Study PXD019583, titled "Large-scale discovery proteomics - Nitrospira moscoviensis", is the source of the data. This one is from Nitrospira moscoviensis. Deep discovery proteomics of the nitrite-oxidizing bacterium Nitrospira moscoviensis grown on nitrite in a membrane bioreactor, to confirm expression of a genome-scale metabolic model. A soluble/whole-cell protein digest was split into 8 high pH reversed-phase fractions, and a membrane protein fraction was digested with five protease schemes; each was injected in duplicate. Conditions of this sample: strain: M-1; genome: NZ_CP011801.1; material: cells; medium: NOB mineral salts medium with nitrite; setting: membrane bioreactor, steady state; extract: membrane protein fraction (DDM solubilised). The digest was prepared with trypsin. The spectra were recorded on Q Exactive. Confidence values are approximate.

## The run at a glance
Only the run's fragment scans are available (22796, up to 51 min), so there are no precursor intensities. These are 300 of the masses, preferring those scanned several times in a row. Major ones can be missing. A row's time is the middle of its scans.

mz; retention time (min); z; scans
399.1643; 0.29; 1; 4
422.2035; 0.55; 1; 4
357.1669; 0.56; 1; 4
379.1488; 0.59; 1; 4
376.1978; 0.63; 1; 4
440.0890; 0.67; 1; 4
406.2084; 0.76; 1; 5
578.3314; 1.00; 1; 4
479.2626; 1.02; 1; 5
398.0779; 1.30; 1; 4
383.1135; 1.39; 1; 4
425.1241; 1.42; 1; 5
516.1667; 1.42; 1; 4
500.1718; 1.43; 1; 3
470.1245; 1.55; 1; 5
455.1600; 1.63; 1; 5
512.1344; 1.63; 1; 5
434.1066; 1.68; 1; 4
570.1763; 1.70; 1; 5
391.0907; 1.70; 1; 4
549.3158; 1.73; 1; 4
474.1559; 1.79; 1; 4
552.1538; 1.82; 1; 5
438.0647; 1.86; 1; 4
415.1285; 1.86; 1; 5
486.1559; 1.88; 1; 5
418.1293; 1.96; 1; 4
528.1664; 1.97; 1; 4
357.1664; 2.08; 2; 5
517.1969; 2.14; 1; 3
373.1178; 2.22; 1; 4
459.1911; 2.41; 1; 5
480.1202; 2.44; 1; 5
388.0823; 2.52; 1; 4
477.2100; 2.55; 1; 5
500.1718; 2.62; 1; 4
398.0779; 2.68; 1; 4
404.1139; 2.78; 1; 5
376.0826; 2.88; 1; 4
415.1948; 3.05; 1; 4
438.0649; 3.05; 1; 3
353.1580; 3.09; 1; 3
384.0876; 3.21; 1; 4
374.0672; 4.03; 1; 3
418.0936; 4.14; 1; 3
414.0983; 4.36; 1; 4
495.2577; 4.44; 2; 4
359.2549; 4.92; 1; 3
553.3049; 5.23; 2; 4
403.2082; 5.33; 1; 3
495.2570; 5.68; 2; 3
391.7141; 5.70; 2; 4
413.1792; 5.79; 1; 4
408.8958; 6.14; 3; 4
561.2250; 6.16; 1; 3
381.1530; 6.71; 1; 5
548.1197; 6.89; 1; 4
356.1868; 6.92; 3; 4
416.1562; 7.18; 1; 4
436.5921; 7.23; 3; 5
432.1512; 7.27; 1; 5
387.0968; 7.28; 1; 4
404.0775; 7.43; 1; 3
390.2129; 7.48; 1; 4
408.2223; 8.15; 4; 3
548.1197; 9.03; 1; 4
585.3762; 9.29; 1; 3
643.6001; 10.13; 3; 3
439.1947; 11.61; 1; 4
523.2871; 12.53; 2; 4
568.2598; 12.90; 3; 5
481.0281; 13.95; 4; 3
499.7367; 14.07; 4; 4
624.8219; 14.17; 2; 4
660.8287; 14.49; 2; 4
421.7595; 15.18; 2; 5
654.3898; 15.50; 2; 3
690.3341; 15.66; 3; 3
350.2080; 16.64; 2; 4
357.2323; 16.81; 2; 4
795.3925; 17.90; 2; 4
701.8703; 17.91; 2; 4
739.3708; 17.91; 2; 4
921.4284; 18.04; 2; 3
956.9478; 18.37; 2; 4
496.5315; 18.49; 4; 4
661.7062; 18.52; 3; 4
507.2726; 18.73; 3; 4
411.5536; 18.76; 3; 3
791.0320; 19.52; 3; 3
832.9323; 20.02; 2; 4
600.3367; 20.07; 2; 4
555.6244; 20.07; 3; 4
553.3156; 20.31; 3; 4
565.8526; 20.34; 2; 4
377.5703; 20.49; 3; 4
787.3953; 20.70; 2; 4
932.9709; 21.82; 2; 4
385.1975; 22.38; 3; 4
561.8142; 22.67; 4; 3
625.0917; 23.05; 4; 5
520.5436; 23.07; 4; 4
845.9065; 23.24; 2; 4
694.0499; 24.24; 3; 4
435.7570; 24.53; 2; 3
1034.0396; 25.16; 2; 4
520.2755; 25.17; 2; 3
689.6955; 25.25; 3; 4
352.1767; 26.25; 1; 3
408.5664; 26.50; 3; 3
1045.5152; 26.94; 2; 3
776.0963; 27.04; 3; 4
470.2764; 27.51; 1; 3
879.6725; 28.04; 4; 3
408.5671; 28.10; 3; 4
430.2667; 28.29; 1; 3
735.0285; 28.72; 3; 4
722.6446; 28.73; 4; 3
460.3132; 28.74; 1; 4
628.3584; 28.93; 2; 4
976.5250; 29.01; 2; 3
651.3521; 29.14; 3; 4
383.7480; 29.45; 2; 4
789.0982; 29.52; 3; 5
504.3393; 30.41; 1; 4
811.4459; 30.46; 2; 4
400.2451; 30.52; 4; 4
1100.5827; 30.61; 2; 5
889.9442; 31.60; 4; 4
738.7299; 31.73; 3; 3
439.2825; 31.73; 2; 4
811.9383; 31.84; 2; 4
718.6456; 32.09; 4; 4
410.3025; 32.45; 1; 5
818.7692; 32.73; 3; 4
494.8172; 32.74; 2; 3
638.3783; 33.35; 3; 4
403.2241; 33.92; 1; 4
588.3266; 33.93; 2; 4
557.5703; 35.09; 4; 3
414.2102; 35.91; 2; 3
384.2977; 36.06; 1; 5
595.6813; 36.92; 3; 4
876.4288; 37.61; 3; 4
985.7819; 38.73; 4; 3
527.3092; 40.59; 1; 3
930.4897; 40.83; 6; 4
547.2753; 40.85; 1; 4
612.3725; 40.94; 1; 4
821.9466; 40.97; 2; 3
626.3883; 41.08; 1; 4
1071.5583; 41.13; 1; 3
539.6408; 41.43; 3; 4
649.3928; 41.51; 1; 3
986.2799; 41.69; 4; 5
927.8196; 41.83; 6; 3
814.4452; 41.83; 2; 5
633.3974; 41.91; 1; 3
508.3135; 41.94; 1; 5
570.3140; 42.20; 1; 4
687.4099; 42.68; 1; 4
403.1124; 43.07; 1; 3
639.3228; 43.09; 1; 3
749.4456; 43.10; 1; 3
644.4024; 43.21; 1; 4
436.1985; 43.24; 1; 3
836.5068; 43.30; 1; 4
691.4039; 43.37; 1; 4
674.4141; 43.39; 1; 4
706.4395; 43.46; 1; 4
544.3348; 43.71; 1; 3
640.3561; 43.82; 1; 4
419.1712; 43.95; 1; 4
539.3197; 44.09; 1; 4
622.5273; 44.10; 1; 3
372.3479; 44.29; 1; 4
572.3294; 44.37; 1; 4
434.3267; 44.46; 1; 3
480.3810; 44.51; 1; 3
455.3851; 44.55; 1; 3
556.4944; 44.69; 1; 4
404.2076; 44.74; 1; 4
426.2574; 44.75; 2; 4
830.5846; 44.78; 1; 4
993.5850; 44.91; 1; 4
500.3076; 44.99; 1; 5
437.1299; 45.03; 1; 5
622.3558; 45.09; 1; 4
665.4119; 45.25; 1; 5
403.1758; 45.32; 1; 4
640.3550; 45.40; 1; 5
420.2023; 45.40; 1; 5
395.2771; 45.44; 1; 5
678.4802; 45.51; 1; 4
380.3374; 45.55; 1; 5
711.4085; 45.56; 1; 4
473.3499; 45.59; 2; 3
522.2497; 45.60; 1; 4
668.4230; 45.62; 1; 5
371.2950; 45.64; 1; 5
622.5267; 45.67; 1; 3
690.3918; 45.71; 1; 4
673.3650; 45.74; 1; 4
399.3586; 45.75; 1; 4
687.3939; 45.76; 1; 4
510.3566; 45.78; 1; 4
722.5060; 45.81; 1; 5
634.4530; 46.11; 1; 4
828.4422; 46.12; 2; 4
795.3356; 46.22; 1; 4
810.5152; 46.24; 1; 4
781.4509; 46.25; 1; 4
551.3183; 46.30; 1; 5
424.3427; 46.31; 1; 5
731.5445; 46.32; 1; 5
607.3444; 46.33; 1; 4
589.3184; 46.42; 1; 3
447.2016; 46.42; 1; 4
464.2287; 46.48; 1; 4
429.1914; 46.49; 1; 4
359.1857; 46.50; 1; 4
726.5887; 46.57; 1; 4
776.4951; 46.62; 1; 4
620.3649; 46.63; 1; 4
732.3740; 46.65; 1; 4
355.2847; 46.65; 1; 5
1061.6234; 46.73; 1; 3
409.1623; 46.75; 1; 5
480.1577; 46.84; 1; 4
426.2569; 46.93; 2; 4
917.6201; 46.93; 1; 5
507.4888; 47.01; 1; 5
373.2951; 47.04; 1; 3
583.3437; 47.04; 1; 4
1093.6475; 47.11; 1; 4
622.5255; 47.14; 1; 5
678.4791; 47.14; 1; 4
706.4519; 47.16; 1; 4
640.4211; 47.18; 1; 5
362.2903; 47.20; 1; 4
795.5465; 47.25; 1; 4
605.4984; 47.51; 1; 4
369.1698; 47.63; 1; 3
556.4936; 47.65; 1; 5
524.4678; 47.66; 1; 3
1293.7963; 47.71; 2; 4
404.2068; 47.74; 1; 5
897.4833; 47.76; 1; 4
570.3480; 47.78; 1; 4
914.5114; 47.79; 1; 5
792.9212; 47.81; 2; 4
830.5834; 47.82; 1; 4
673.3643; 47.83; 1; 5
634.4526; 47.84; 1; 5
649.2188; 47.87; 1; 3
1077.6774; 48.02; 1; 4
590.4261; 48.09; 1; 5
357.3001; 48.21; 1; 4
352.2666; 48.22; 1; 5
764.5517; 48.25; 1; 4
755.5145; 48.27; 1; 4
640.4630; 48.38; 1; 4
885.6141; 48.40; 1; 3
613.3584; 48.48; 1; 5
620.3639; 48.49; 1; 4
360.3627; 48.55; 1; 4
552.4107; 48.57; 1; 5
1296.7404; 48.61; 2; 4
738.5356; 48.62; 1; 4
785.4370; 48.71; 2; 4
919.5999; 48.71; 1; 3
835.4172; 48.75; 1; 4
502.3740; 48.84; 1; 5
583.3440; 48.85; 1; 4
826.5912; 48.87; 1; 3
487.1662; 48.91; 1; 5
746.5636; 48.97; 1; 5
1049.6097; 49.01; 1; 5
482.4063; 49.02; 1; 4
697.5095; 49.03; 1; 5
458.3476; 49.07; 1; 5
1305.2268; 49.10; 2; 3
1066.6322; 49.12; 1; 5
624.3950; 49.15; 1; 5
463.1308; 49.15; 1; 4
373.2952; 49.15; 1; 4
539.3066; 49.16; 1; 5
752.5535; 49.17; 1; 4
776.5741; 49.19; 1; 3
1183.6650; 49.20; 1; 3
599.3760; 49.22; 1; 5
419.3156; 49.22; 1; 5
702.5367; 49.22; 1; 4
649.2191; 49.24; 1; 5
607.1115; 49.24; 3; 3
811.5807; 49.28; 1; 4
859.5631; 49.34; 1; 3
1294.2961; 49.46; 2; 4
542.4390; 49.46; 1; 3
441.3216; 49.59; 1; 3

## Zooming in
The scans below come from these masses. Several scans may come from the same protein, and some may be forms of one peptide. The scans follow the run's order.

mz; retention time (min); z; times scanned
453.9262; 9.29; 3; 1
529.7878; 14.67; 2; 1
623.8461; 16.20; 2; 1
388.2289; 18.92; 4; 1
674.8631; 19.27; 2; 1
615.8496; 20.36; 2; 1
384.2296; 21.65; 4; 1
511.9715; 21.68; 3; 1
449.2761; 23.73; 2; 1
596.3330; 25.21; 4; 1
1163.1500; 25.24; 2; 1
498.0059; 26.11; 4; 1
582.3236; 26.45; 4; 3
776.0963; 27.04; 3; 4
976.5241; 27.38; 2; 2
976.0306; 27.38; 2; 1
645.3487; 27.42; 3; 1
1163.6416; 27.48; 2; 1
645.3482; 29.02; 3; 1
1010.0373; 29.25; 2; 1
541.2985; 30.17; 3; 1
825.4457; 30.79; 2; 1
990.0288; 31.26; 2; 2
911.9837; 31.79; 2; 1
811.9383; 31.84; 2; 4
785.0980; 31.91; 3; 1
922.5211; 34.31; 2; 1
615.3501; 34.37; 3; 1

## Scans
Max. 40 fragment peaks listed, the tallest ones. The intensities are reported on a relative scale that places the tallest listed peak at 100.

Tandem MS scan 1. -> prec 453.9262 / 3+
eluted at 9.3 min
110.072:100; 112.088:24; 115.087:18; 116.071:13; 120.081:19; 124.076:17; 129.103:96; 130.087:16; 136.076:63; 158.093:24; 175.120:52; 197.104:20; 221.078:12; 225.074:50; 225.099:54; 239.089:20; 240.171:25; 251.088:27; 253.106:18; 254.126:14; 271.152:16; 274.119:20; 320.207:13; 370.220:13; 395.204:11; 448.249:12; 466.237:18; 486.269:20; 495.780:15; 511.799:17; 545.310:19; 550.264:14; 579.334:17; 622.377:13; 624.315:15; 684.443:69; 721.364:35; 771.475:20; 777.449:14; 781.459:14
Peak labels: 112.09 immonium R-NH3; 136.08 immonium Y; 158.09 y1-NH3; 175.12 y1; 254.13 b2-NH3; 271.15 b2; 320.21 b5++; 370.22 b3; 395.20 y3; 448.25 prec-NH3+++; 466.24 y4; 495.78 y9++; 511.80 b10++; 545.31 y10++; 550.26 y5-NH3; 622.38 b5-NH3; 624.32 y6; 721.36 y7
Best candidate: NRVIRPGTAGYR
Reliability: 99%

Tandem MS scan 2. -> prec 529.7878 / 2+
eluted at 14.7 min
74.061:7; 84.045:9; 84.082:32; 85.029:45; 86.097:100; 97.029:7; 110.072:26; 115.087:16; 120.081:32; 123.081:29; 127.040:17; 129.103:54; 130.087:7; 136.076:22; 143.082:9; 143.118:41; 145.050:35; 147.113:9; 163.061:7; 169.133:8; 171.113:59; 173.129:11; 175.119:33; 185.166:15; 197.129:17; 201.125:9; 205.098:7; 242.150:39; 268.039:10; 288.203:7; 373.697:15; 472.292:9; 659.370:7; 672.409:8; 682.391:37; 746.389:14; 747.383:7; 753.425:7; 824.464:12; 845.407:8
Peak labels: 86.10 immonium L/I; 143.12 a2; 171.11 b2; 175.12 y1; 242.15 b3; 373.70 y6++; 682.39 y6-CH4SO; 746.39 y6; 753.43 y7-CH4SO; 824.46 y8-CH4SO
Best candidate: VAAAPVM(+15.99)LDR
Reliability: 90%

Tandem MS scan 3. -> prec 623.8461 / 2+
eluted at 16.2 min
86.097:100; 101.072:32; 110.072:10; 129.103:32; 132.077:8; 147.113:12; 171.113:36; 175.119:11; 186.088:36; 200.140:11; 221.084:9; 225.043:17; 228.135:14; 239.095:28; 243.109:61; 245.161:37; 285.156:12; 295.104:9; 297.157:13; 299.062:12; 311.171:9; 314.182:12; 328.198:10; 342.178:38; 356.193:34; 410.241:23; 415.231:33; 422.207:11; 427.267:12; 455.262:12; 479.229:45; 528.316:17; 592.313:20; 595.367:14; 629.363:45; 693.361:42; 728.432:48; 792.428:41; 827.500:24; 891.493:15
Peak labels: 86.10 immonium L/I; 101.07 immonium Q; 129.10 y1-H2O; 147.11 y1; 171.11 b2; 200.14 a3; 228.14 b3; 243.11 int GGQ; 285.16 int GQV; 328.20 a4; 342.18 int GGQV; 356.19 b4; 415.23 y5-CH4SO; 422.21 y4; 427.27 a5; 455.26 b5; 479.23 y5; 528.32 y6-CH4SO; 592.31 y6; 629.36 y7-CH4SO; 693.36 y7; 728.43 y8-CH4SO; 792.43 y8; 827.50 y9-CH4SO; 891.49 y9
Best candidate: IGGQVVTIGGM(+15.99)AK
Reliability: 99%

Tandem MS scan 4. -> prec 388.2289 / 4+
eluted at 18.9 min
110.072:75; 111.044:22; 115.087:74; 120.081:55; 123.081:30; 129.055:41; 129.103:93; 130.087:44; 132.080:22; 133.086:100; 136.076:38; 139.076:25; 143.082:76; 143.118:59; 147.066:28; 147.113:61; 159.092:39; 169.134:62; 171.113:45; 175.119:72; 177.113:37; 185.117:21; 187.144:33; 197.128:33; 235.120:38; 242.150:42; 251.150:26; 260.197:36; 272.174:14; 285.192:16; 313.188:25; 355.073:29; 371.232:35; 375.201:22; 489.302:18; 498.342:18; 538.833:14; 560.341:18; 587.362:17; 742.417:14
Peak labels: 110.07 immonium H; 129.10 y1-H2O; 130.09 y1-NH3; 143.12 a2; 147.11 y1; 171.11 b2; 242.15 b3; 260.20 y2; 285.19 a4; 313.19 b4
Best candidate: VAAAPVM(+15.99)LDRLHLK
Reliability: 90%

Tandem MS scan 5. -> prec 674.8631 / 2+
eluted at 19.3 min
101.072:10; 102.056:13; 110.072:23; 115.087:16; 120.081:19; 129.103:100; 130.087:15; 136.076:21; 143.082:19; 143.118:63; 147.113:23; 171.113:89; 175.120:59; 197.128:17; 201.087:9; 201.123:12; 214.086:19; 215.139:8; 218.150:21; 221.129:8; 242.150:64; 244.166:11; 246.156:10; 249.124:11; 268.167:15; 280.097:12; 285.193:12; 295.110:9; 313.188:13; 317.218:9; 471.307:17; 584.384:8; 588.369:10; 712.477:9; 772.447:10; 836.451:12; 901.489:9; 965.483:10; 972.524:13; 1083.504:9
Peak labels: 102.06 immonium E; 115.09 int AA-CO; 129.10 y1-H2O; 130.09 y1-NH3; 143.08 int AA; 143.12 a2; 147.11 y1; 171.11 b2; 201.09 int AE; 201.12 y2-NH3; 218.15 y2; 242.15 b3; 285.19 a4; 313.19 b4; 317.22 y3; 588.37 y6; 836.45 y8
Best candidate: GLAAAETM(+15.99)ASLVAK
Reliability: 99%

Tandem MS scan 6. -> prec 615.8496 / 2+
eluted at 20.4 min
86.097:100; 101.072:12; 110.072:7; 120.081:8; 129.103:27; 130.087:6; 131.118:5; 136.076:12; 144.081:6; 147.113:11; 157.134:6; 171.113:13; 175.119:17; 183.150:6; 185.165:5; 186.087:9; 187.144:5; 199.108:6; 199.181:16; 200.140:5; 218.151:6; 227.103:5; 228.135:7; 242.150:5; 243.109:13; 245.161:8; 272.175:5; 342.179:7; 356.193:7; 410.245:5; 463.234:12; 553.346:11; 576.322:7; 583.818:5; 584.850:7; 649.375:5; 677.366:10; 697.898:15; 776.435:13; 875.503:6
Against scan 3, this peptide measures about 15.99 Da lighter. Recurring here: that scan's b2, b3, b4 and y1. Shifted by that mass: scan 3's y5 to 463.23, y6 to 576.32, y7 to 677.37, y8 to 776.44, y9 to 875.50.
Peak labels: 86.10 immonium L/I; 101.07 immonium Q; 129.10 y1-H2O; 130.09 y1-NH3; 147.11 y1; 171.11 b2; 186.09 int GQ; 200.14 a3; 218.15 y2; 228.14 b3; 243.11 int GGQ; 342.18 int GGQV; 356.19 b4; 463.23 y5; 576.32 y6; 677.37 y7; 776.44 y8; 875.50 y9
Best candidate: IGGQVVTIGGMAK
Reliability: 99%

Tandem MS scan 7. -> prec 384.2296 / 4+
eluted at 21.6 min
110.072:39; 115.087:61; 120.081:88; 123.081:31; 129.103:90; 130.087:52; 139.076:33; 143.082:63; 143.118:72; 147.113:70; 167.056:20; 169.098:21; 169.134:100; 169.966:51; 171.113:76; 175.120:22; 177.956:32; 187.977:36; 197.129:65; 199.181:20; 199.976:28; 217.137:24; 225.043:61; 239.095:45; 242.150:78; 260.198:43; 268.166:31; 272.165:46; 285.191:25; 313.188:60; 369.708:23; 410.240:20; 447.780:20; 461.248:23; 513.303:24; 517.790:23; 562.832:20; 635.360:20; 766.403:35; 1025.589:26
Relative to scan 4, this peptide measures about 16.00 Da lighter. The peaks in common include that scan's b2, b3, b4, y1 and y2.
Peak labels: 110.07 immonium H; 129.10 y1-H2O; 130.09 y1-NH3; 143.12 a2; 147.11 y1; 171.11 b2; 242.15 b3; 260.20 y2; 268.17 int APV; 285.19 a4; 313.19 b4; 410.24 b5; 447.78 y7++; 513.30 y8++; 562.83 y9++; 1025.59 y8
Best candidate: VAAAPVMLDRLHLK
Reliability: 99%

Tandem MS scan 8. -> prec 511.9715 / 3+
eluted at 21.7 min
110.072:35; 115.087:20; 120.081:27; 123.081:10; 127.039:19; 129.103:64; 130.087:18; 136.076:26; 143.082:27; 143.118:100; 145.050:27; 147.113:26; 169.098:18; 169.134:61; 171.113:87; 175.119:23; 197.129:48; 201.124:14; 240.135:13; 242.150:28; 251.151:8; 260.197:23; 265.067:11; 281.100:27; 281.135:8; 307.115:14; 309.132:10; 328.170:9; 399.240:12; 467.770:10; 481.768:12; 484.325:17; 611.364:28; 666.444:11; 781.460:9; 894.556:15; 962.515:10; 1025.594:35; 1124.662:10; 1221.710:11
The same neutral mass as scan 7, at another charge and at about the same time. Recurring here: scan 7's b2, b3, y1, y2 and y8.
Peak labels: 110.07 immonium H; 115.09 int AA-CO; 129.10 y1-H2O; 130.09 y1-NH3; 143.08 int AA; 143.12 a2; 147.11 y1; 169.10 int AP; 169.13 int PV-CO; 171.11 b2; 197.13 int PV; 240.14 int AAP; 242.15 b3; 251.15 int LH; 260.20 y2; 328.17 int PVM; 611.36 y10++; 666.44 y5; 894.56 y7; 1025.59 y8; 1124.66 y9; 1221.71 y10
Best candidate: VAAAPVMLDRLHLK
Reliability: 99%

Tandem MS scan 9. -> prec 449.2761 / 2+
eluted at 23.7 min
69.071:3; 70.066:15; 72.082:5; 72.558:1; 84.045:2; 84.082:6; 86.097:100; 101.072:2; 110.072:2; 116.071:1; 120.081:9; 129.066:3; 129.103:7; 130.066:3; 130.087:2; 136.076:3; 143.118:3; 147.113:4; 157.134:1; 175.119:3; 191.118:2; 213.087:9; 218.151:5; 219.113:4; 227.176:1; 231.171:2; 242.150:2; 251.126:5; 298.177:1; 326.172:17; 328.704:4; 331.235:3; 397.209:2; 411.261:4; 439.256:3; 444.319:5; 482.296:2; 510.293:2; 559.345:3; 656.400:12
Peak labels: 70.07 immonium P; 84.08 immonium K-NH3; 86.10 immonium L/I; 101.07 a2; 129.07 b2; 129.10 y1-H2O; 130.09 y1-NH3; 147.11 y1; 213.09 int PD; 218.15 y2; 227.18 int LL; 242.15 b3; 326.17 int IPD; 328.70 y6++; 331.24 y3; 439.26 int IPDL; 444.32 y4; 510.29 int PDLLA; 559.35 y5; 656.40 y6
Best candidate: AGIPDLLAK
Reliability: 99%

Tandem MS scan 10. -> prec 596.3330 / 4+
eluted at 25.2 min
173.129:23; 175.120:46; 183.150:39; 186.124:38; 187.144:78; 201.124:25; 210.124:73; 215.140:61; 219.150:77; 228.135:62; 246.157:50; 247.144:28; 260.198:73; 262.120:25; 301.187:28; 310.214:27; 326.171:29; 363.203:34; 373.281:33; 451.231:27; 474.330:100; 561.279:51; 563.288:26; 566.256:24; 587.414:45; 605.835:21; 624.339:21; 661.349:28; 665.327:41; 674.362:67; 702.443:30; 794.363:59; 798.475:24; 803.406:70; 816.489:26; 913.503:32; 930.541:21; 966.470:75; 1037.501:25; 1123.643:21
Peak labels: 187.14 y3++; 219.15 a2; 247.14 b2; 260.20 y2; 373.28 y3; 474.33 y4; 563.29 b9++; 587.41 y5; 661.35 b11-H2O++; 702.44 y6; 798.48 y7-H2O; 816.49 y7; 913.50 y8-NH3
Best candidate: VFKNSK(+57.02)YNSLTINNDITLLK
Reliability: 15%
Could also be: VFK(+57.02)NSKYNSLTINNDITLLK (prob. 15%); (+57.02)-VFKNSKYNSLTINNDITLLK (prob. 10%); something unlisted (prob. 60%)
Localization is not certain.

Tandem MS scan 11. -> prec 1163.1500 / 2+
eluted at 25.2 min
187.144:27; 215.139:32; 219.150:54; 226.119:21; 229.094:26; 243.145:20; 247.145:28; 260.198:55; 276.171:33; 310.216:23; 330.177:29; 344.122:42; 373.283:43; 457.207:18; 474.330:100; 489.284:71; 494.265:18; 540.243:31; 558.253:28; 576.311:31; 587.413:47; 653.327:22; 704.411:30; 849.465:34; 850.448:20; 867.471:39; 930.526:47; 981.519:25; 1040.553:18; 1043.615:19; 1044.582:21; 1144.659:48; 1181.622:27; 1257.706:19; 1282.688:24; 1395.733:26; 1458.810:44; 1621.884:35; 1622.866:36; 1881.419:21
Peak labels: 187.14 int LT-CO; 215.14 int LT; 219.15 a2; 229.09 int NN; 243.15 int KN; 247.15 b2; 260.20 y2; 276.17 int FK; 330.18 int KNS; 344.12 int NND; 373.28 y3; 457.21 int INND; 474.33 y4; 489.28 b4; 576.31 b5; 587.41 y5; 704.41 b6; 849.47 b7-H2O; 850.45 b7-NH3; 867.47 b7; 930.53 y8; 981.52 b8; 1043.62 y9; 1144.66 y10; 1181.62 b10; 1282.69 b11; 1458.81 y13; 1621.88 y14
Best candidate: VFKNSKYNSLTINNDITLLK
Reliability: 99%

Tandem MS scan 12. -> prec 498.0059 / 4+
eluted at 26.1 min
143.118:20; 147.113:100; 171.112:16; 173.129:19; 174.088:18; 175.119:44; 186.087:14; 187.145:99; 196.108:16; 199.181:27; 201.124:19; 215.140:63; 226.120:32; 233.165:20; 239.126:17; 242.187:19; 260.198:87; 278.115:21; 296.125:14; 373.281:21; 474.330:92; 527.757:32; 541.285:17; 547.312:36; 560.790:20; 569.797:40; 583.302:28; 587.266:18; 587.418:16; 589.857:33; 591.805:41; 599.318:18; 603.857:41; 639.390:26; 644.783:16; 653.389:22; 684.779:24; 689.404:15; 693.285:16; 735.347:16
Peak labels: 147.11 y1; 173.13 int SL-CO; 174.09 a2; 187.15 y3++; 201.12 int SL; 215.14 int LT; 242.19 y2-H2O; 260.20 y2; 278.12 int YN; 373.28 y3; 474.33 y4; 541.29 y9++; 587.42 y5; 591.81 y10++; 693.29 b12-NH3++
Best candidate: NSKYNSLTINNDITLLK, carrying a calcium ion in place of two protons (+37.947 Da) at an undetermined site
Reliability: 40%
Could also be: something unlisted (prob. 60%)

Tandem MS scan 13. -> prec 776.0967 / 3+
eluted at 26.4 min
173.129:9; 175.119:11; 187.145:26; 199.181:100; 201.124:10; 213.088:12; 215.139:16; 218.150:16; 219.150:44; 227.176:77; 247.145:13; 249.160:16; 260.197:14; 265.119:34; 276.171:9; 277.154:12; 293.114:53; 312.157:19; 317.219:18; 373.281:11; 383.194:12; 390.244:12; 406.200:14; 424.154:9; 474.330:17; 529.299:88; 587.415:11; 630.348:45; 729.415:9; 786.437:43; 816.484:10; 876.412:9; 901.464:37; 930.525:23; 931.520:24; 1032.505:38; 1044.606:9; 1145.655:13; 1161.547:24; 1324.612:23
Relative to scan 11, this peptide measures about 0.98 Da heavier. Recurring here: that scan's b2, y2, y3, y4 and y5. Moved by the same mass: that scan's y8 to 931.52, y9 to 1044.61.
Peak labels: 187.15 y3++; 219.15 a2; 247.15 b2; 260.20 y2; 373.28 y3; 474.33 y4; 587.42 y5; 816.48 y7; 931.52 y8; 1044.61 y9
Best candidate: VFKNSKYNSLTIN(+0.98)NDITLLK
Reliability: 75%
Could also be: something unlisted (prob. 25%)

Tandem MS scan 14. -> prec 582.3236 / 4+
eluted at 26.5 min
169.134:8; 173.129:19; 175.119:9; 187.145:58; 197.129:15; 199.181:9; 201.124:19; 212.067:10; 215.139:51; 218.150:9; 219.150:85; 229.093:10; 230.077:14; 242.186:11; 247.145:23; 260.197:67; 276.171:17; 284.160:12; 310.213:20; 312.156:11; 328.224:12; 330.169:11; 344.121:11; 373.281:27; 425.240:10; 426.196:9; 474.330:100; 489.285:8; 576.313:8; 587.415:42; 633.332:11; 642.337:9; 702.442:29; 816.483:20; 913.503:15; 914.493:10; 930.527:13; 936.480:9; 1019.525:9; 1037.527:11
Compared with scan 11, the neutral mass is about 0.98 Da heavier. The peaks in common include that scan's b2, b4, b5, y2, y3, y4, y5 and y8.
Peak labels: 173.13 int SL-CO; 187.15 y3++; 197.13 int LT-H2O; 201.12 int SL; 215.14 int LT; 219.15 a2; 229.09 int NN; 230.08 int ND; 242.19 y2-H2O; 247.15 b2; 260.20 y2; 276.17 int FK; 310.21 int LTI-H2O; 312.16 int DIT-H2O; 328.22 int LTI; 330.17 int DIT; 344.12 int NND; 373.28 y3; 425.24 b7-H2O++; 474.33 y4; 489.29 b4; 576.31 b5; 587.42 y5; 633.33 b11-H2O++; 642.34 b11++; 702.44 y6; 816.48 y7; 913.50 y8-NH3; 930.53 y8
Best candidate: VFKNSKYN(+0.98)SLTINNDITLLK
Reliability: 85%
Could also be: VFKN(+0.98)SKYNSLTINNDITLLK (prob. 5%)
Localization is not certain.

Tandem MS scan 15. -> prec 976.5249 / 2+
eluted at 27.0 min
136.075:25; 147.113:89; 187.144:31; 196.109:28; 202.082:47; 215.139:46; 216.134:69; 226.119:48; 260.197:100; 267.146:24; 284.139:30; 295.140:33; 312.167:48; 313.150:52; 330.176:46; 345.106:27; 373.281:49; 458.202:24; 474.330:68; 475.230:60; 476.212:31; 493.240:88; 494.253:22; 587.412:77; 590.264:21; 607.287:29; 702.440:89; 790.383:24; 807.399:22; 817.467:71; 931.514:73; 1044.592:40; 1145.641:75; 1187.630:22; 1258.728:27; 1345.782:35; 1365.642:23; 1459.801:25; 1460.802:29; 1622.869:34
Against scan 14, this peptide measures about 374.23 Da lighter. The peaks in common include scan 14's y2, y3, y4, y5 and y6. Shifted by that mass: scan 14's b5 to 202.08 (b2 here).
Peak labels: 136.08 immonium Y; 147.11 y1; 187.14 int LT-CO; 202.08 b2; 215.14 int LT; 216.13 int SK; 260.20 y2; 312.17 b3-H2O; 313.15 b3-NH3; 330.18 b3; 345.11 int NN(+0.98)D; 373.28 y3; 474.33 y4; 475.23 b4-H2O; 476.21 b4-NH3; 493.24 b4; 587.41 y5; 607.29 b5; 702.44 y6; 790.38 b14++; 807.40 b7; 817.47 y7; 931.51 y8; 1044.59 y9; 1145.64 y10; 1258.73 y11; 1365.64 b12; 1459.80 y13; 1460.80 y13 iso1; 1622.87 y14
Best candidate: NSKYNSLTINN(+0.98)DITLLK
Reliability: 98%

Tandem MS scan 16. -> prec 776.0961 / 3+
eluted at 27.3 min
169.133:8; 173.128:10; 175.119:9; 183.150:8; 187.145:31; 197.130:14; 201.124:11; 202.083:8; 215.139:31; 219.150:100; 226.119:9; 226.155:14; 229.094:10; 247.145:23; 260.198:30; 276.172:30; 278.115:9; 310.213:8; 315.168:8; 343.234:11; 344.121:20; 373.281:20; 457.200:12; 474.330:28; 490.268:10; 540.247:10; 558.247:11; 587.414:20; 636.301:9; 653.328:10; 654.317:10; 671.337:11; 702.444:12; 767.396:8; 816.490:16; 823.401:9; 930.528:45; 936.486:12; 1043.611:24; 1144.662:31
Same neutral mass as scan 14, at another charge. A modification may sit on another residue here, which would move the fragments between the two sites. Shared peaks include scan 14's y2, y3, y3++, y4, y5, y6, y7 and y8.
Peak labels: 173.13 int SL-CO; 187.15 y3++; 197.13 int LT-H2O; 201.12 int SL; 202.08 int NS; 215.14 int LT; 219.15 a2; 229.09 int NN; 247.15 b2; 260.20 y2; 276.17 int FK; 278.12 int YN; 315.17 int NSL; 344.12 int NND; 373.28 y3; 474.33 y4; 490.27 b4; 587.41 y5; 702.44 y6; 816.49 y7; 930.53 y8; 1043.61 y9; 1144.66 y10
Best candidate: VFKN(+0.98)SKYNSLTINNDITLLK
Reliability: 80%
Could also be: VFKNSKYN(+0.98)SLTINNDITLLK (prob. 10%)
Localization is not certain.

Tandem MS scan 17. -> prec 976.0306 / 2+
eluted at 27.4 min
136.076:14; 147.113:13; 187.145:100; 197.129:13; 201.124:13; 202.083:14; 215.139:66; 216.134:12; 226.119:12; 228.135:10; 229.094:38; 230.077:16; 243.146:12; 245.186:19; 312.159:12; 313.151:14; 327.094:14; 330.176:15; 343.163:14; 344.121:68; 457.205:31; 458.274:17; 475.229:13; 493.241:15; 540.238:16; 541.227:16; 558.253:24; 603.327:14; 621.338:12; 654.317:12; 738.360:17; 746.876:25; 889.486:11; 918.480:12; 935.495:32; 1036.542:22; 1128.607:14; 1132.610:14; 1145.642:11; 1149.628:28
Relative to scan 15, this peptide measures about 0.99 Da lighter. Recurring here: that scan's b2, b3, b4 and y1.
Peak labels: 136.08 immonium Y; 147.11 y1; 202.08 b2; 313.15 b3-NH3; 330.18 b3; 475.23 b4-H2O; 493.24 b4
Best candidate: NSKYNSLTINNDITLLK
Reliability: 90%

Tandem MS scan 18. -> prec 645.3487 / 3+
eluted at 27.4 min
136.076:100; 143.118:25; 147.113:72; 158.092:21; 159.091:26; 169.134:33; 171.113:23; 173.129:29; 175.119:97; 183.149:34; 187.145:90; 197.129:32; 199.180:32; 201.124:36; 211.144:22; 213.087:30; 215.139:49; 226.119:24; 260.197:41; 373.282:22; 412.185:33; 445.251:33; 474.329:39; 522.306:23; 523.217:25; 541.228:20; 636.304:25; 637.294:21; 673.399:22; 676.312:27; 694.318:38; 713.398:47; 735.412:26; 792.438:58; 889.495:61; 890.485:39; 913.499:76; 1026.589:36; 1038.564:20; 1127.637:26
Peak labels: 136.08 immonium Y; 147.11 y1; 187.15 y3++; 260.20 y2; 373.28 y3; 474.33 y4; 676.31 b6-H2O; 694.32 b6; 913.50 y8; 1026.59 y9; 1127.64 y10
Best candidate: NSKYNSLTINN(-17.03)DITLLK
Reliability: 35%
Could also be: NSKYNSLTIN(-17.03)NDITLLK (prob. 35%); something unlisted (prob. 30%)
Localization is not certain.

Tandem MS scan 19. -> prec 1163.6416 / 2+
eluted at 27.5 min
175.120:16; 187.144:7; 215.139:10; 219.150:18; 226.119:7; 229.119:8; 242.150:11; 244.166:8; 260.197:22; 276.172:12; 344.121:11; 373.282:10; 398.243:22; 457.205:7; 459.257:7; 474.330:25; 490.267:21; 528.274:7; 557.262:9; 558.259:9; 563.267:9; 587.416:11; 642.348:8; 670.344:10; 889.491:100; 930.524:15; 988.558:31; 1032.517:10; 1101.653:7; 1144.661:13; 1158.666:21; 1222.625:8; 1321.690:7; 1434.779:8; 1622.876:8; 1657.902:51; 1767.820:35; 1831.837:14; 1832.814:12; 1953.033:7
Same neutral mass as scan 14, at another charge. A modification may sit on another residue here, which would move the fragments between the two sites. Recurring here: scan 14's y2, y3, y4, y5 and y8.
Peak labels: 219.15 a2; 260.20 y2; 344.12 int NND; 373.28 y3; 457.21 int INND; 459.26 int KN(+0.98)SK; 474.33 y4; 490.27 b4; 587.42 y5; 930.52 y8; 1144.66 y10
Best candidate: VFKN(+0.98)SKYNSLTINNDITLLK
Reliability: 55%
Could also be: VFKNSKYN(+0.98)SLTINNDITLLK (prob. 30%); something unlisted (prob. 15%)
Localization is not certain.

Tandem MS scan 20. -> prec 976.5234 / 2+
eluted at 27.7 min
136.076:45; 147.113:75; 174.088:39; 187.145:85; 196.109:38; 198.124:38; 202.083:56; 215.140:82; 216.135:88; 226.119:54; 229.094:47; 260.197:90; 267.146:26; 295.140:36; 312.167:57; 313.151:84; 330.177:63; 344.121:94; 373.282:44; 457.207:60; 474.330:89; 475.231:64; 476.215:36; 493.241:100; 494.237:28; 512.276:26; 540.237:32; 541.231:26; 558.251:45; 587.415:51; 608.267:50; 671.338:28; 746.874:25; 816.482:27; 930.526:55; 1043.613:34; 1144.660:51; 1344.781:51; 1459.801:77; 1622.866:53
The same precursor as scan 15. A modification may sit on another residue here, which would move the fragments between the two sites. Shared peaks include that scan's b4, y1, y2, y3, y4, y5, y13 and y14.
Peak labels: 136.08 immonium Y; 147.11 y1; 174.09 a2; 187.15 int LT-CO; 198.12 int SK-H2O; 202.08 b2; 215.14 int LT; 216.14 int SK; 229.09 int NN; 260.20 y2; 312.17 b3-H2O; 313.15 b3-NH3; 330.18 b3; 344.12 int NND; 373.28 y3; 457.21 int INND; 474.33 y4; 475.23 b4-H2O; 476.22 b4-NH3; 493.24 b4; 587.42 y5; 608.27 b5; 816.48 y7; 930.53 y8; 1043.61 y9; 1144.66 y10; 1344.78 y12; 1459.80 y13; 1622.87 y14
Best candidate: NSKYN(+0.98)SLTINNDITLLK
Reliability: 99%

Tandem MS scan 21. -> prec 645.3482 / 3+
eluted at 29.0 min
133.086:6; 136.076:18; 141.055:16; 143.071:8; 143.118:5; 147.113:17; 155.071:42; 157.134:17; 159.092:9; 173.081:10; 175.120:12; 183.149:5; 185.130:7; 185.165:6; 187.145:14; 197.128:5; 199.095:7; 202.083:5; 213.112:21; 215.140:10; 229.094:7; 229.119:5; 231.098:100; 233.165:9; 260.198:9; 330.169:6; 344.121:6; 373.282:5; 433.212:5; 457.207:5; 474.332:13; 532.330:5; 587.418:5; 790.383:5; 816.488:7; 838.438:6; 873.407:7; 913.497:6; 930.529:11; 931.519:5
Relative to scan 20, this peptide measures about 18.01 Da lighter. Recurring here: that scan's b2, y1, y2, y3, y4, y5, y7 and y8.
Peak labels: 136.08 immonium Y; 147.11 y1; 187.15 y3++; 202.08 b2; 260.20 y2; 330.17 int DIT; 344.12 int NND; 373.28 y3; 457.21 int INND; 474.33 y4; 587.42 y5; 790.38 b7; 816.49 y7; 873.41 b8-H2O; 913.50 y8-NH3; 930.53 y8
Best candidate: NSKYN(-17.03)SLTINNDITLLK
Reliability: 60%
Could also be: N(-17.03)SKYNSLTINNDITLLK (prob. 5%); something unlisted (prob. 35%)
Localization is not certain.

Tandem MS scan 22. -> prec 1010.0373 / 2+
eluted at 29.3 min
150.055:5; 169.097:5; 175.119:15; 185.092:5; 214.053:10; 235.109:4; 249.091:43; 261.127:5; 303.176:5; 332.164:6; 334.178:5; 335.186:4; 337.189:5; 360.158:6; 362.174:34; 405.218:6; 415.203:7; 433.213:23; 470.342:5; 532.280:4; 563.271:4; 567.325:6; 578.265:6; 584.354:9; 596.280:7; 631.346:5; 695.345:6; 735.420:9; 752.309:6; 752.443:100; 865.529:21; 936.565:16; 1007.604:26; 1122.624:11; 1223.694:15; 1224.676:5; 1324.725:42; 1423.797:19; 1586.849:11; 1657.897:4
Peak labels: 169.10 int PA; 175.12 y1; 185.09 b2-CH4SO; 235.11 int AY; 249.09 b2; 261.13 int M(+15.99)L; 303.18 y2; 332.16 int M(+15.99)LA; 334.18 a3; 337.19 int PAPA; 362.17 b3; 405.22 a4; 415.20 b4-H2O; 433.21 b4; 532.28 b5-CH4SO; 567.33 y5-NH3; 578.27 b5-H2O; 584.35 y5; 596.28 b5; 631.35 b6-CH4SO; 695.35 b6; 735.42 y7-NH3; 752.44 y7; 865.53 y8; 936.57 y9; 1007.60 y10; 1122.62 y11; 1324.73 y13; 1423.80 y14; 1586.85 y15; 1657.90 y16
Best candidate: TM(+15.99)LAYVTTDAAIPAPALQR
Reliability: 99%

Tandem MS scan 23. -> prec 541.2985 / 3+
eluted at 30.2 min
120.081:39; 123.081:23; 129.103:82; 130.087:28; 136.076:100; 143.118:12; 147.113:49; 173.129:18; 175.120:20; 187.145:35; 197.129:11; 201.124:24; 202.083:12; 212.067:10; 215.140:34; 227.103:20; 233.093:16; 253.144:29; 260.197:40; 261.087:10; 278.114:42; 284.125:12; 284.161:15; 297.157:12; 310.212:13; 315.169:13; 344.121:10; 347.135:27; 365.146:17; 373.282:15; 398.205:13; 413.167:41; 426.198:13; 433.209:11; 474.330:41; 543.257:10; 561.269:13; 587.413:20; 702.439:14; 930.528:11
Compared with scan 11, the neutral mass is about 703.41 Da lighter. The peaks in common include scan 11's y2, y3, y4, y5 and y8. Shifted by that mass: scan 11's b8 to 278.11 (b2 here).
Peak labels: 129.10 y1-H2O; 130.09 y1-NH3; 136.08 immonium Y; 147.11 y1; 173.13 int SL-CO; 187.15 y3++; 197.13 int LT-H2O; 201.12 int SL; 202.08 int NS; 215.14 int LT; 260.20 y2; 261.09 b2-NH3; 278.11 b2; 297.16 int NSL-H2O; 315.17 int NSL; 344.12 int NND; 347.14 b3-H2O; 365.15 b3; 373.28 y3; 474.33 y4; 561.27 b5-H2O; 587.41 y5; 702.44 y6; 930.53 y8
Best candidate: YNSLTINNDITLLK
Reliability: 99%

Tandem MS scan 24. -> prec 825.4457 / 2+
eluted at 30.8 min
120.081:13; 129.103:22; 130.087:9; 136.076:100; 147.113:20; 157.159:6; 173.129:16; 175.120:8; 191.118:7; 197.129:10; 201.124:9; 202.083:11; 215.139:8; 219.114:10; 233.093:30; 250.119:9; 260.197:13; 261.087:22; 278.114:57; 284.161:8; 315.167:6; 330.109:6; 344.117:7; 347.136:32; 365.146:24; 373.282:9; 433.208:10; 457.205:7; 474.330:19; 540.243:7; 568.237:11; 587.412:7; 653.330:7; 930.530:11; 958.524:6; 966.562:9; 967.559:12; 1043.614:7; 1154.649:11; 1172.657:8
Relative to scan 23, this peptide measures about 28.00 Da heavier. Shared peaks include scan 23's b2, b3, y1, y2, y3, y4, y5 and y8.
Peak labels: 129.10 y1-H2O; 130.09 y1-NH3; 136.08 immonium Y; 147.11 y1; 173.13 int SL-CO; 197.13 int IT-H2O; 201.12 int SL; 202.08 int NS; 215.14 int IT; 250.12 a2; 260.20 y2; 261.09 b2-NH3; 278.11 b2; 315.17 int NSL; 347.14 b3-H2O; 365.15 b3; 373.28 y3; 457.21 int INND; 474.33 y4; 587.41 y5; 930.53 y8; 1043.61 y9; 1154.65 y10-H2O; 1172.66 y10
Best candidate: YNSLT(+27.99)INNDITLLK
Reliability: 90%

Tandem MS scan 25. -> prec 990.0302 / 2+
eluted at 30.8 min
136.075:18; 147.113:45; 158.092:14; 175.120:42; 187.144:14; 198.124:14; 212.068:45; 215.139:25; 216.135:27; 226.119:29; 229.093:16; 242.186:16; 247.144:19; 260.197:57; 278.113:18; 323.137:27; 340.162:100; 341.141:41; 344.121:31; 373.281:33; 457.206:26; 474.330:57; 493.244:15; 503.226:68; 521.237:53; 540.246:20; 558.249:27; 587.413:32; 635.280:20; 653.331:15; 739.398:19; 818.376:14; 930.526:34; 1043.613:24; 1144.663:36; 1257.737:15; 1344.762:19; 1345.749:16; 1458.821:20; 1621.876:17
Relative to scan 24, the neutral mass is about 329.17 Da heavier. Shared peaks include scan 24's y1, y2, y3, y4, y5, y8 and y9.
Peak labels: 136.08 immonium Y; 147.11 y1; 187.14 int LT-CO; 198.12 int SK-H2O; 212.07 b2-H2O; 215.14 int LT; 216.14 int SK; 229.09 int NN; 242.19 y2-H2O; 260.20 y2; 278.11 int YN; 340.16 b3-H2O; 344.12 int NND; 373.28 y3; 457.21 int INND; 474.33 y4; 493.24 a4; 503.23 b4-H2O; 521.24 b4; 587.41 y5; 635.28 b5; 818.38 b7-NH3; 930.53 y8; 1043.61 y9; 1144.66 y10; 1257.74 y11; 1344.76 y12; 1458.82 y13; 1621.88 y14
Best candidate: (+27.99)-NSKYNSLTINNDITLLK
Reliability: 90%

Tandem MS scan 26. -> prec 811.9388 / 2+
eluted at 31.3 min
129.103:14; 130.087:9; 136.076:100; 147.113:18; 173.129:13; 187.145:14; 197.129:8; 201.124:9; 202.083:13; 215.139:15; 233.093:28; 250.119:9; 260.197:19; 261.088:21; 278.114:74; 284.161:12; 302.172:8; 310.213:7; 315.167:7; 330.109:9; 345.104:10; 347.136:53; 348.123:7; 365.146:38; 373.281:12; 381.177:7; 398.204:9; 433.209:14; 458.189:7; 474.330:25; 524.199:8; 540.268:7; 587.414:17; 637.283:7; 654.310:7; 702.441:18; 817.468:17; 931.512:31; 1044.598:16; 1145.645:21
Against scan 23, this peptide measures about 0.99 Da heavier. Recurring here: scan 23's b2, b3, y1, y2, y3, y4, y5 and y6. Moved by the same mass: scan 23's y8 to 931.51.
Peak labels: 129.10 y1-H2O; 130.09 y1-NH3; 136.08 immonium Y; 147.11 y1; 173.13 int SL-CO; 187.15 int LT-CO; 197.13 int LT-H2O; 201.12 int SL; 202.08 int NS; 215.14 int LT; 250.12 a2; 260.20 y2; 261.09 b2-NH3; 278.11 b2; 284.16 int SLT-H2O; 302.17 int SLT; 315.17 int NSL; 345.10 int NN(+0.98)D; 347.14 b3-H2O; 348.12 b3-NH3; 365.15 b3; 373.28 y3; 458.19 int INN(+0.98)D; 474.33 y4; 587.41 y5; 702.44 y6; 817.47 y7; 931.51 y8; 1044.60 y9; 1145.65 y10
Best candidate: YNSLTINN(+0.98)DITLLK
Reliability: 98%

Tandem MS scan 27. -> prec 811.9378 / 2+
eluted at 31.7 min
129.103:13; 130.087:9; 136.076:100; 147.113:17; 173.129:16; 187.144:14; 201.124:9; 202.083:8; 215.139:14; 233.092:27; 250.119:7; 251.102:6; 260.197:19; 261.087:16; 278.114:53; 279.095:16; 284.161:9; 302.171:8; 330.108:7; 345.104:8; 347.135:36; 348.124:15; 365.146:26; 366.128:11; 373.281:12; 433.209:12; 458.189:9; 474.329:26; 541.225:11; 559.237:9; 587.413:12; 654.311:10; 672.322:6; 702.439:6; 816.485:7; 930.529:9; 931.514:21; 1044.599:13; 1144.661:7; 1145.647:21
Same precursor as scan 26 and at about the same time. A modification may sit on another residue here, which would move the fragments between the two sites. Shared peaks include that scan's y2, y3, y4, y5, y6, y8, y9 and y10.
Peak labels: 129.10 y1-H2O; 130.09 y1-NH3; 136.08 immonium Y; 147.11 y1; 173.13 int SL-CO; 187.14 int LT-CO; 201.12 int SL; 202.08 int NS; 215.14 int LT; 250.12 a2; 260.20 y2; 261.09 b2-NH3; 278.11 b2; 284.16 int SLT-H2O; 302.17 int SLT; 345.10 int N(+0.98)ND; 347.14 b3-H2O; 365.15 b3; 373.28 y3; 458.19 int IN(+0.98)ND; 474.33 y4; 587.41 y5; 702.44 y6; 816.49 y7; 931.51 y8; 1044.60 y9; 1145.65 y10
Best candidate: YNSLTIN(+0.98)NDITLLK
Reliability: 90%
Could also be: YNSLTINN(+0.98)DITLLK (prob. 5%)
Localization is not certain.

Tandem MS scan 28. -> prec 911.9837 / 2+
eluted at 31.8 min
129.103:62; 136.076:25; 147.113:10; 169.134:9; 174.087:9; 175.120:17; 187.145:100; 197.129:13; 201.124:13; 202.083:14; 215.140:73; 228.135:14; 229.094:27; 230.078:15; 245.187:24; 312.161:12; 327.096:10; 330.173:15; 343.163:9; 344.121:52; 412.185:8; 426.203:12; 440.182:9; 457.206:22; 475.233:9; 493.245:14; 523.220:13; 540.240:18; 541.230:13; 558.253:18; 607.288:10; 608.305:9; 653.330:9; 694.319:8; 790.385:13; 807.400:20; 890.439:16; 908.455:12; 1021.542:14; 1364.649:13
Against scan 17, this peptide measures about 128.09 Da lighter. Recurring here: that scan's b2, b3 and b4.
Peak labels: 136.08 immonium Y; 174.09 a2; 202.08 b2; 245.19 y2; 312.16 b3-H2O; 330.17 b3; 343.16 int NDI; 344.12 int NND; 457.21 int INND; 475.23 b4-H2O; 493.25 b4; 607.29 b5; 694.32 b6; 790.39 b7-NH3; 807.40 b7; 890.44 b8-H2O; 908.46 b8; 1021.54 b9; 1364.65 b12
Best candidate: NSKYNSLTINNDITLL
Reliability: 99%

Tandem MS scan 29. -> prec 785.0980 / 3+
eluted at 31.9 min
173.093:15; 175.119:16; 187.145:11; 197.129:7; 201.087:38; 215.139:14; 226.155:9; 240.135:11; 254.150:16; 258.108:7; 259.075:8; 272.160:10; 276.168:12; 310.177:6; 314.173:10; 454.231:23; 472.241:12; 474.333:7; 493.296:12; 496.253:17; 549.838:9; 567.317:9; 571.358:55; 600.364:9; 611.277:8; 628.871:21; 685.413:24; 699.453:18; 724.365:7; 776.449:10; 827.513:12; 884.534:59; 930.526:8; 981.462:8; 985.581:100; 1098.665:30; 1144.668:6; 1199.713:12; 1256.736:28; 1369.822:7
Peak labels: 187.15 y3++; 474.33 y4; 496.25 b8-H2O++; 685.41 y6-NH3; 930.53 y8; 1144.67 y10
Best candidate: (+27.99)-VFKNSKYNSLTINNDITLLK
Reliability: 25%
Could also be: something unlisted (prob. 75%)

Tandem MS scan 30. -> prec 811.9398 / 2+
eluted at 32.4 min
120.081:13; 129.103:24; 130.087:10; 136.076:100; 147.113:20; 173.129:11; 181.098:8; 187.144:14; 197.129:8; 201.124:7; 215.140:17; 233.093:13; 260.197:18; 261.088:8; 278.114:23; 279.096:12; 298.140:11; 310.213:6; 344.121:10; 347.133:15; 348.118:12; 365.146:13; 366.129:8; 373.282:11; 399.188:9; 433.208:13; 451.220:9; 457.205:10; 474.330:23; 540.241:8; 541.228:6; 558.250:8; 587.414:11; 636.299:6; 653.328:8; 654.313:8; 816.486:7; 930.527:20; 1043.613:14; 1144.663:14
Peak labels: 129.10 y1-H2O; 130.09 y1-NH3; 136.08 immonium Y; 147.11 y1; 173.13 int SL-CO; 187.14 int LT-CO; 197.13 int LT-H2O; 201.12 int SL; 215.14 int LT; 260.20 y2; 261.09 b2-NH3; 278.11 b2; 344.12 int NND; 347.13 b3-H2O; 348.12 b3-NH3; 365.15 b3; 373.28 y3; 457.21 int INND; 474.33 y4; 587.41 y5; 816.49 y7; 930.53 y8; 1043.61 y9; 1144.66 y10
Best candidate: YNSLTINNDITLLK via the M+1 peak
Reliability: 50%
Could also be: YN(+0.98)SLTINNDITLLK (prob. 15%); something unlisted (prob. 35%)
The 1 Da shift has two readings: isotope or deamidation.

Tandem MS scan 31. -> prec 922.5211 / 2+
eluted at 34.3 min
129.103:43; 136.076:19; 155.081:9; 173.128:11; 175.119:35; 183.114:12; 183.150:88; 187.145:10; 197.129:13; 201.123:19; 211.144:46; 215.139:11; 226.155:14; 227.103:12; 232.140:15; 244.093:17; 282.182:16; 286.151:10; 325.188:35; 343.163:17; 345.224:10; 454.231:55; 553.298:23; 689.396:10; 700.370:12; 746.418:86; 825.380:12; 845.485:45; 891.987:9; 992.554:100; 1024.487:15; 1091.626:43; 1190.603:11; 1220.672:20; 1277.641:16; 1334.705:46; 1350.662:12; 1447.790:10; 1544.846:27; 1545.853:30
Peak labels: 173.13 a2; 175.12 y1; 183.11 b2-H2O; 183.15 int PI-CO; 197.13 int VP; 201.12 b2; 211.14 int PI; 232.14 y2; 244.09 int NE; 282.18 b3-H2O; 325.19 int PIN; 343.16 int NEV; 345.22 y3; 454.23 int PINE; 553.30 int PINEV; 689.40 y7; 700.37 int PINEVF; 746.42 y8; 845.49 y9; 992.55 y10; 1091.63 y11; 1220.67 y12; 1334.71 y13; 1447.79 y14; 1544.85 y15; 1545.85 y15 iso1
Best candidate: LSVPINEVFVGSTGVIGR
Reliability: 99%

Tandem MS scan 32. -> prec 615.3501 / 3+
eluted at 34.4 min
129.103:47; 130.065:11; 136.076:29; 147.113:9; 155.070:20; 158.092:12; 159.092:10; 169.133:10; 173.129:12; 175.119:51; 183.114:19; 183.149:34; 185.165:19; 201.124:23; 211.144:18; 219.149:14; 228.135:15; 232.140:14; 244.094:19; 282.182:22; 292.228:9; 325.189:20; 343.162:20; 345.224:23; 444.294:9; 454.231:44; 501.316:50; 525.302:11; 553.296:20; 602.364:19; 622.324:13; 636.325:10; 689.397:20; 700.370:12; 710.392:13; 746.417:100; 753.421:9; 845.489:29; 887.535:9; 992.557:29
The same neutral mass as scan 31, in a different charge state and at about the same time. The peaks in common include that scan's b2, y1, y2, y3, y7, y8, y9 and y10.
Peak labels: 158.09 y1-NH3; 173.13 a2; 175.12 y1; 183.11 b2-H2O; 183.15 int PI-CO; 201.12 b2; 211.14 int PI; 228.14 int IN; 232.14 y2; 244.09 int NE; 282.18 b3-H2O; 325.19 int PIN; 343.16 int NEV; 345.22 y3; 444.29 y4; 454.23 int PINE; 501.32 y5; 553.30 int PINEV; 602.36 y6; 689.40 y7; 700.37 int PINEVF; 746.42 y8; 753.42 b7; 845.49 y9; 992.56 y10
Best candidate: LSVPINEVFVGSTGVIGR
Reliability: 99%

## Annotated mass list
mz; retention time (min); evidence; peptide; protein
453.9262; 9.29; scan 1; NRVIRPGTAGYR; argJ
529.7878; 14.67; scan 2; VAAAPVM(+15.99)LDR; argJ
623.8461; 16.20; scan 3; IGGQVVTIGGM(+15.99)AK; argJ
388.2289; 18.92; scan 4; VAAAPVM(+15.99)LDRLHLK; argJ
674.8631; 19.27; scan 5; GLAAAETM(+15.99)ASLVAK; argJ
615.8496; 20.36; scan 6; IGGQVVTIGGMAK; argJ
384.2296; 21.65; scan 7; VAAAPVMLDRLHLK; argJ
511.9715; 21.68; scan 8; VAAAPVMLDRLHLK; argJ
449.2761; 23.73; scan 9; AGIPDLLAK; argJ
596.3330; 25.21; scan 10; VFKNSK(+57.02)YNSLTINNDITLLK (only a guess); Chymotrypsinogen A (P00766) of Bos taurus, a contaminant, if the peptide is right
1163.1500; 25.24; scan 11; VFKNSKYNSLTINNDITLLK; Chymotrypsinogen A (P00766) of Bos taurus, a contaminant
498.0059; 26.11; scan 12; NSKYNSLTINNDITLLK and a calcium ion in place of two protons (+37.947 Da), position not fixed by the fragments (only a guess); Chymotrypsinogen A (P00766) of Bos taurus, a contaminant, if the peptide is right
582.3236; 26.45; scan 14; VFKNSKYN(+0.98)SLTINNDITLLK (site uncertain); Chymotrypsinogen A (P00766) of Bos taurus, a contaminant
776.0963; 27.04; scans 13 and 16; VFKN(+0.98)SKYNSLTINNDITLLK (site uncertain); Chymotrypsinogen A (P00766) of Bos taurus, a contaminant
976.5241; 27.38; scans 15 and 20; NSKYN(+0.98)SLTINNDITLLK; Chymotrypsinogen A (P00766) of Bos taurus, a contaminant
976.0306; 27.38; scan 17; NSKYNSLTINNDITLLK; Chymotrypsinogen A (P00766) of Bos taurus, a contaminant
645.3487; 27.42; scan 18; NSKYNSLTINN(-17.03)DITLLK (only a guess); Chymotrypsinogen A (P00766) of Bos taurus, a contaminant, if the peptide is right
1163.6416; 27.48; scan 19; VFKN(+0.98)SKYNSLTINNDITLLK (site uncertain); Chymotrypsinogen A (P00766) of Bos taurus, a contaminant
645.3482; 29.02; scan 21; NSKYN(-17.03)SLTINNDITLLK (uncertain); Chymotrypsinogen A (P00766) of Bos taurus, a contaminant, if the peptide is right
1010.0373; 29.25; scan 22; TM(+15.99)LAYVTTDAAIPAPALQR; argJ
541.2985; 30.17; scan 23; YNSLTINNDITLLK; Chymotrypsinogen A (P00766) of Bos taurus, a contaminant
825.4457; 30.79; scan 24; YNSLT(+27.99)INNDITLLK; Chymotrypsinogen A (P00766) of Bos taurus, a contaminant
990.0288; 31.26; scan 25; (+27.99)-NSKYNSLTINNDITLLK; Chymotrypsinogen A (P00766) of Bos taurus, a contaminant
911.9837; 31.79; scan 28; NSKYNSLTINNDITLL; Chymotrypsinogen A (P00766) of Bos taurus, a contaminant
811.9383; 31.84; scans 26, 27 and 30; YNSLTINN(+0.98)DITLLK; Chymotrypsinogen A (P00766) of Bos taurus, a contaminant
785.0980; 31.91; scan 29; (+27.99)-VFKNSKYNSLTINNDITLLK (only a guess); Chymotrypsinogen A (P00766) of Bos taurus, a contaminant, if the peptide is right
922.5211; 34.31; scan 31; LSVPINEVFVGSTGVIGR; argJ
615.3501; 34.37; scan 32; LSVPINEVFVGSTGVIGR; argJ

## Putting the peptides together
- Scans 1, 2, 3, 4, 5, 6, 7, 8, 9, 22, 31 and 32: 8 peptides of Arginine biosynthesis bifunctional protein ArgJ (argJ, A0A0K2GBD1). These scans cover residues 51-64, 86-99, 101-118, 127-135, 164-176, 187-205 and 240-251 of its 401 residues.
- Scans 11, 14, 15, 16, 17, 19, 20, 23, 24, 25, 26, 27 and 28: 4 peptides of Chymotrypsinogen A (P00766, Bos taurus), a common contaminant. These scans cover residues 88-107 of its 245 residues. Scans 10, 12, 13, 18, 21, 29 and 30 may belong here too.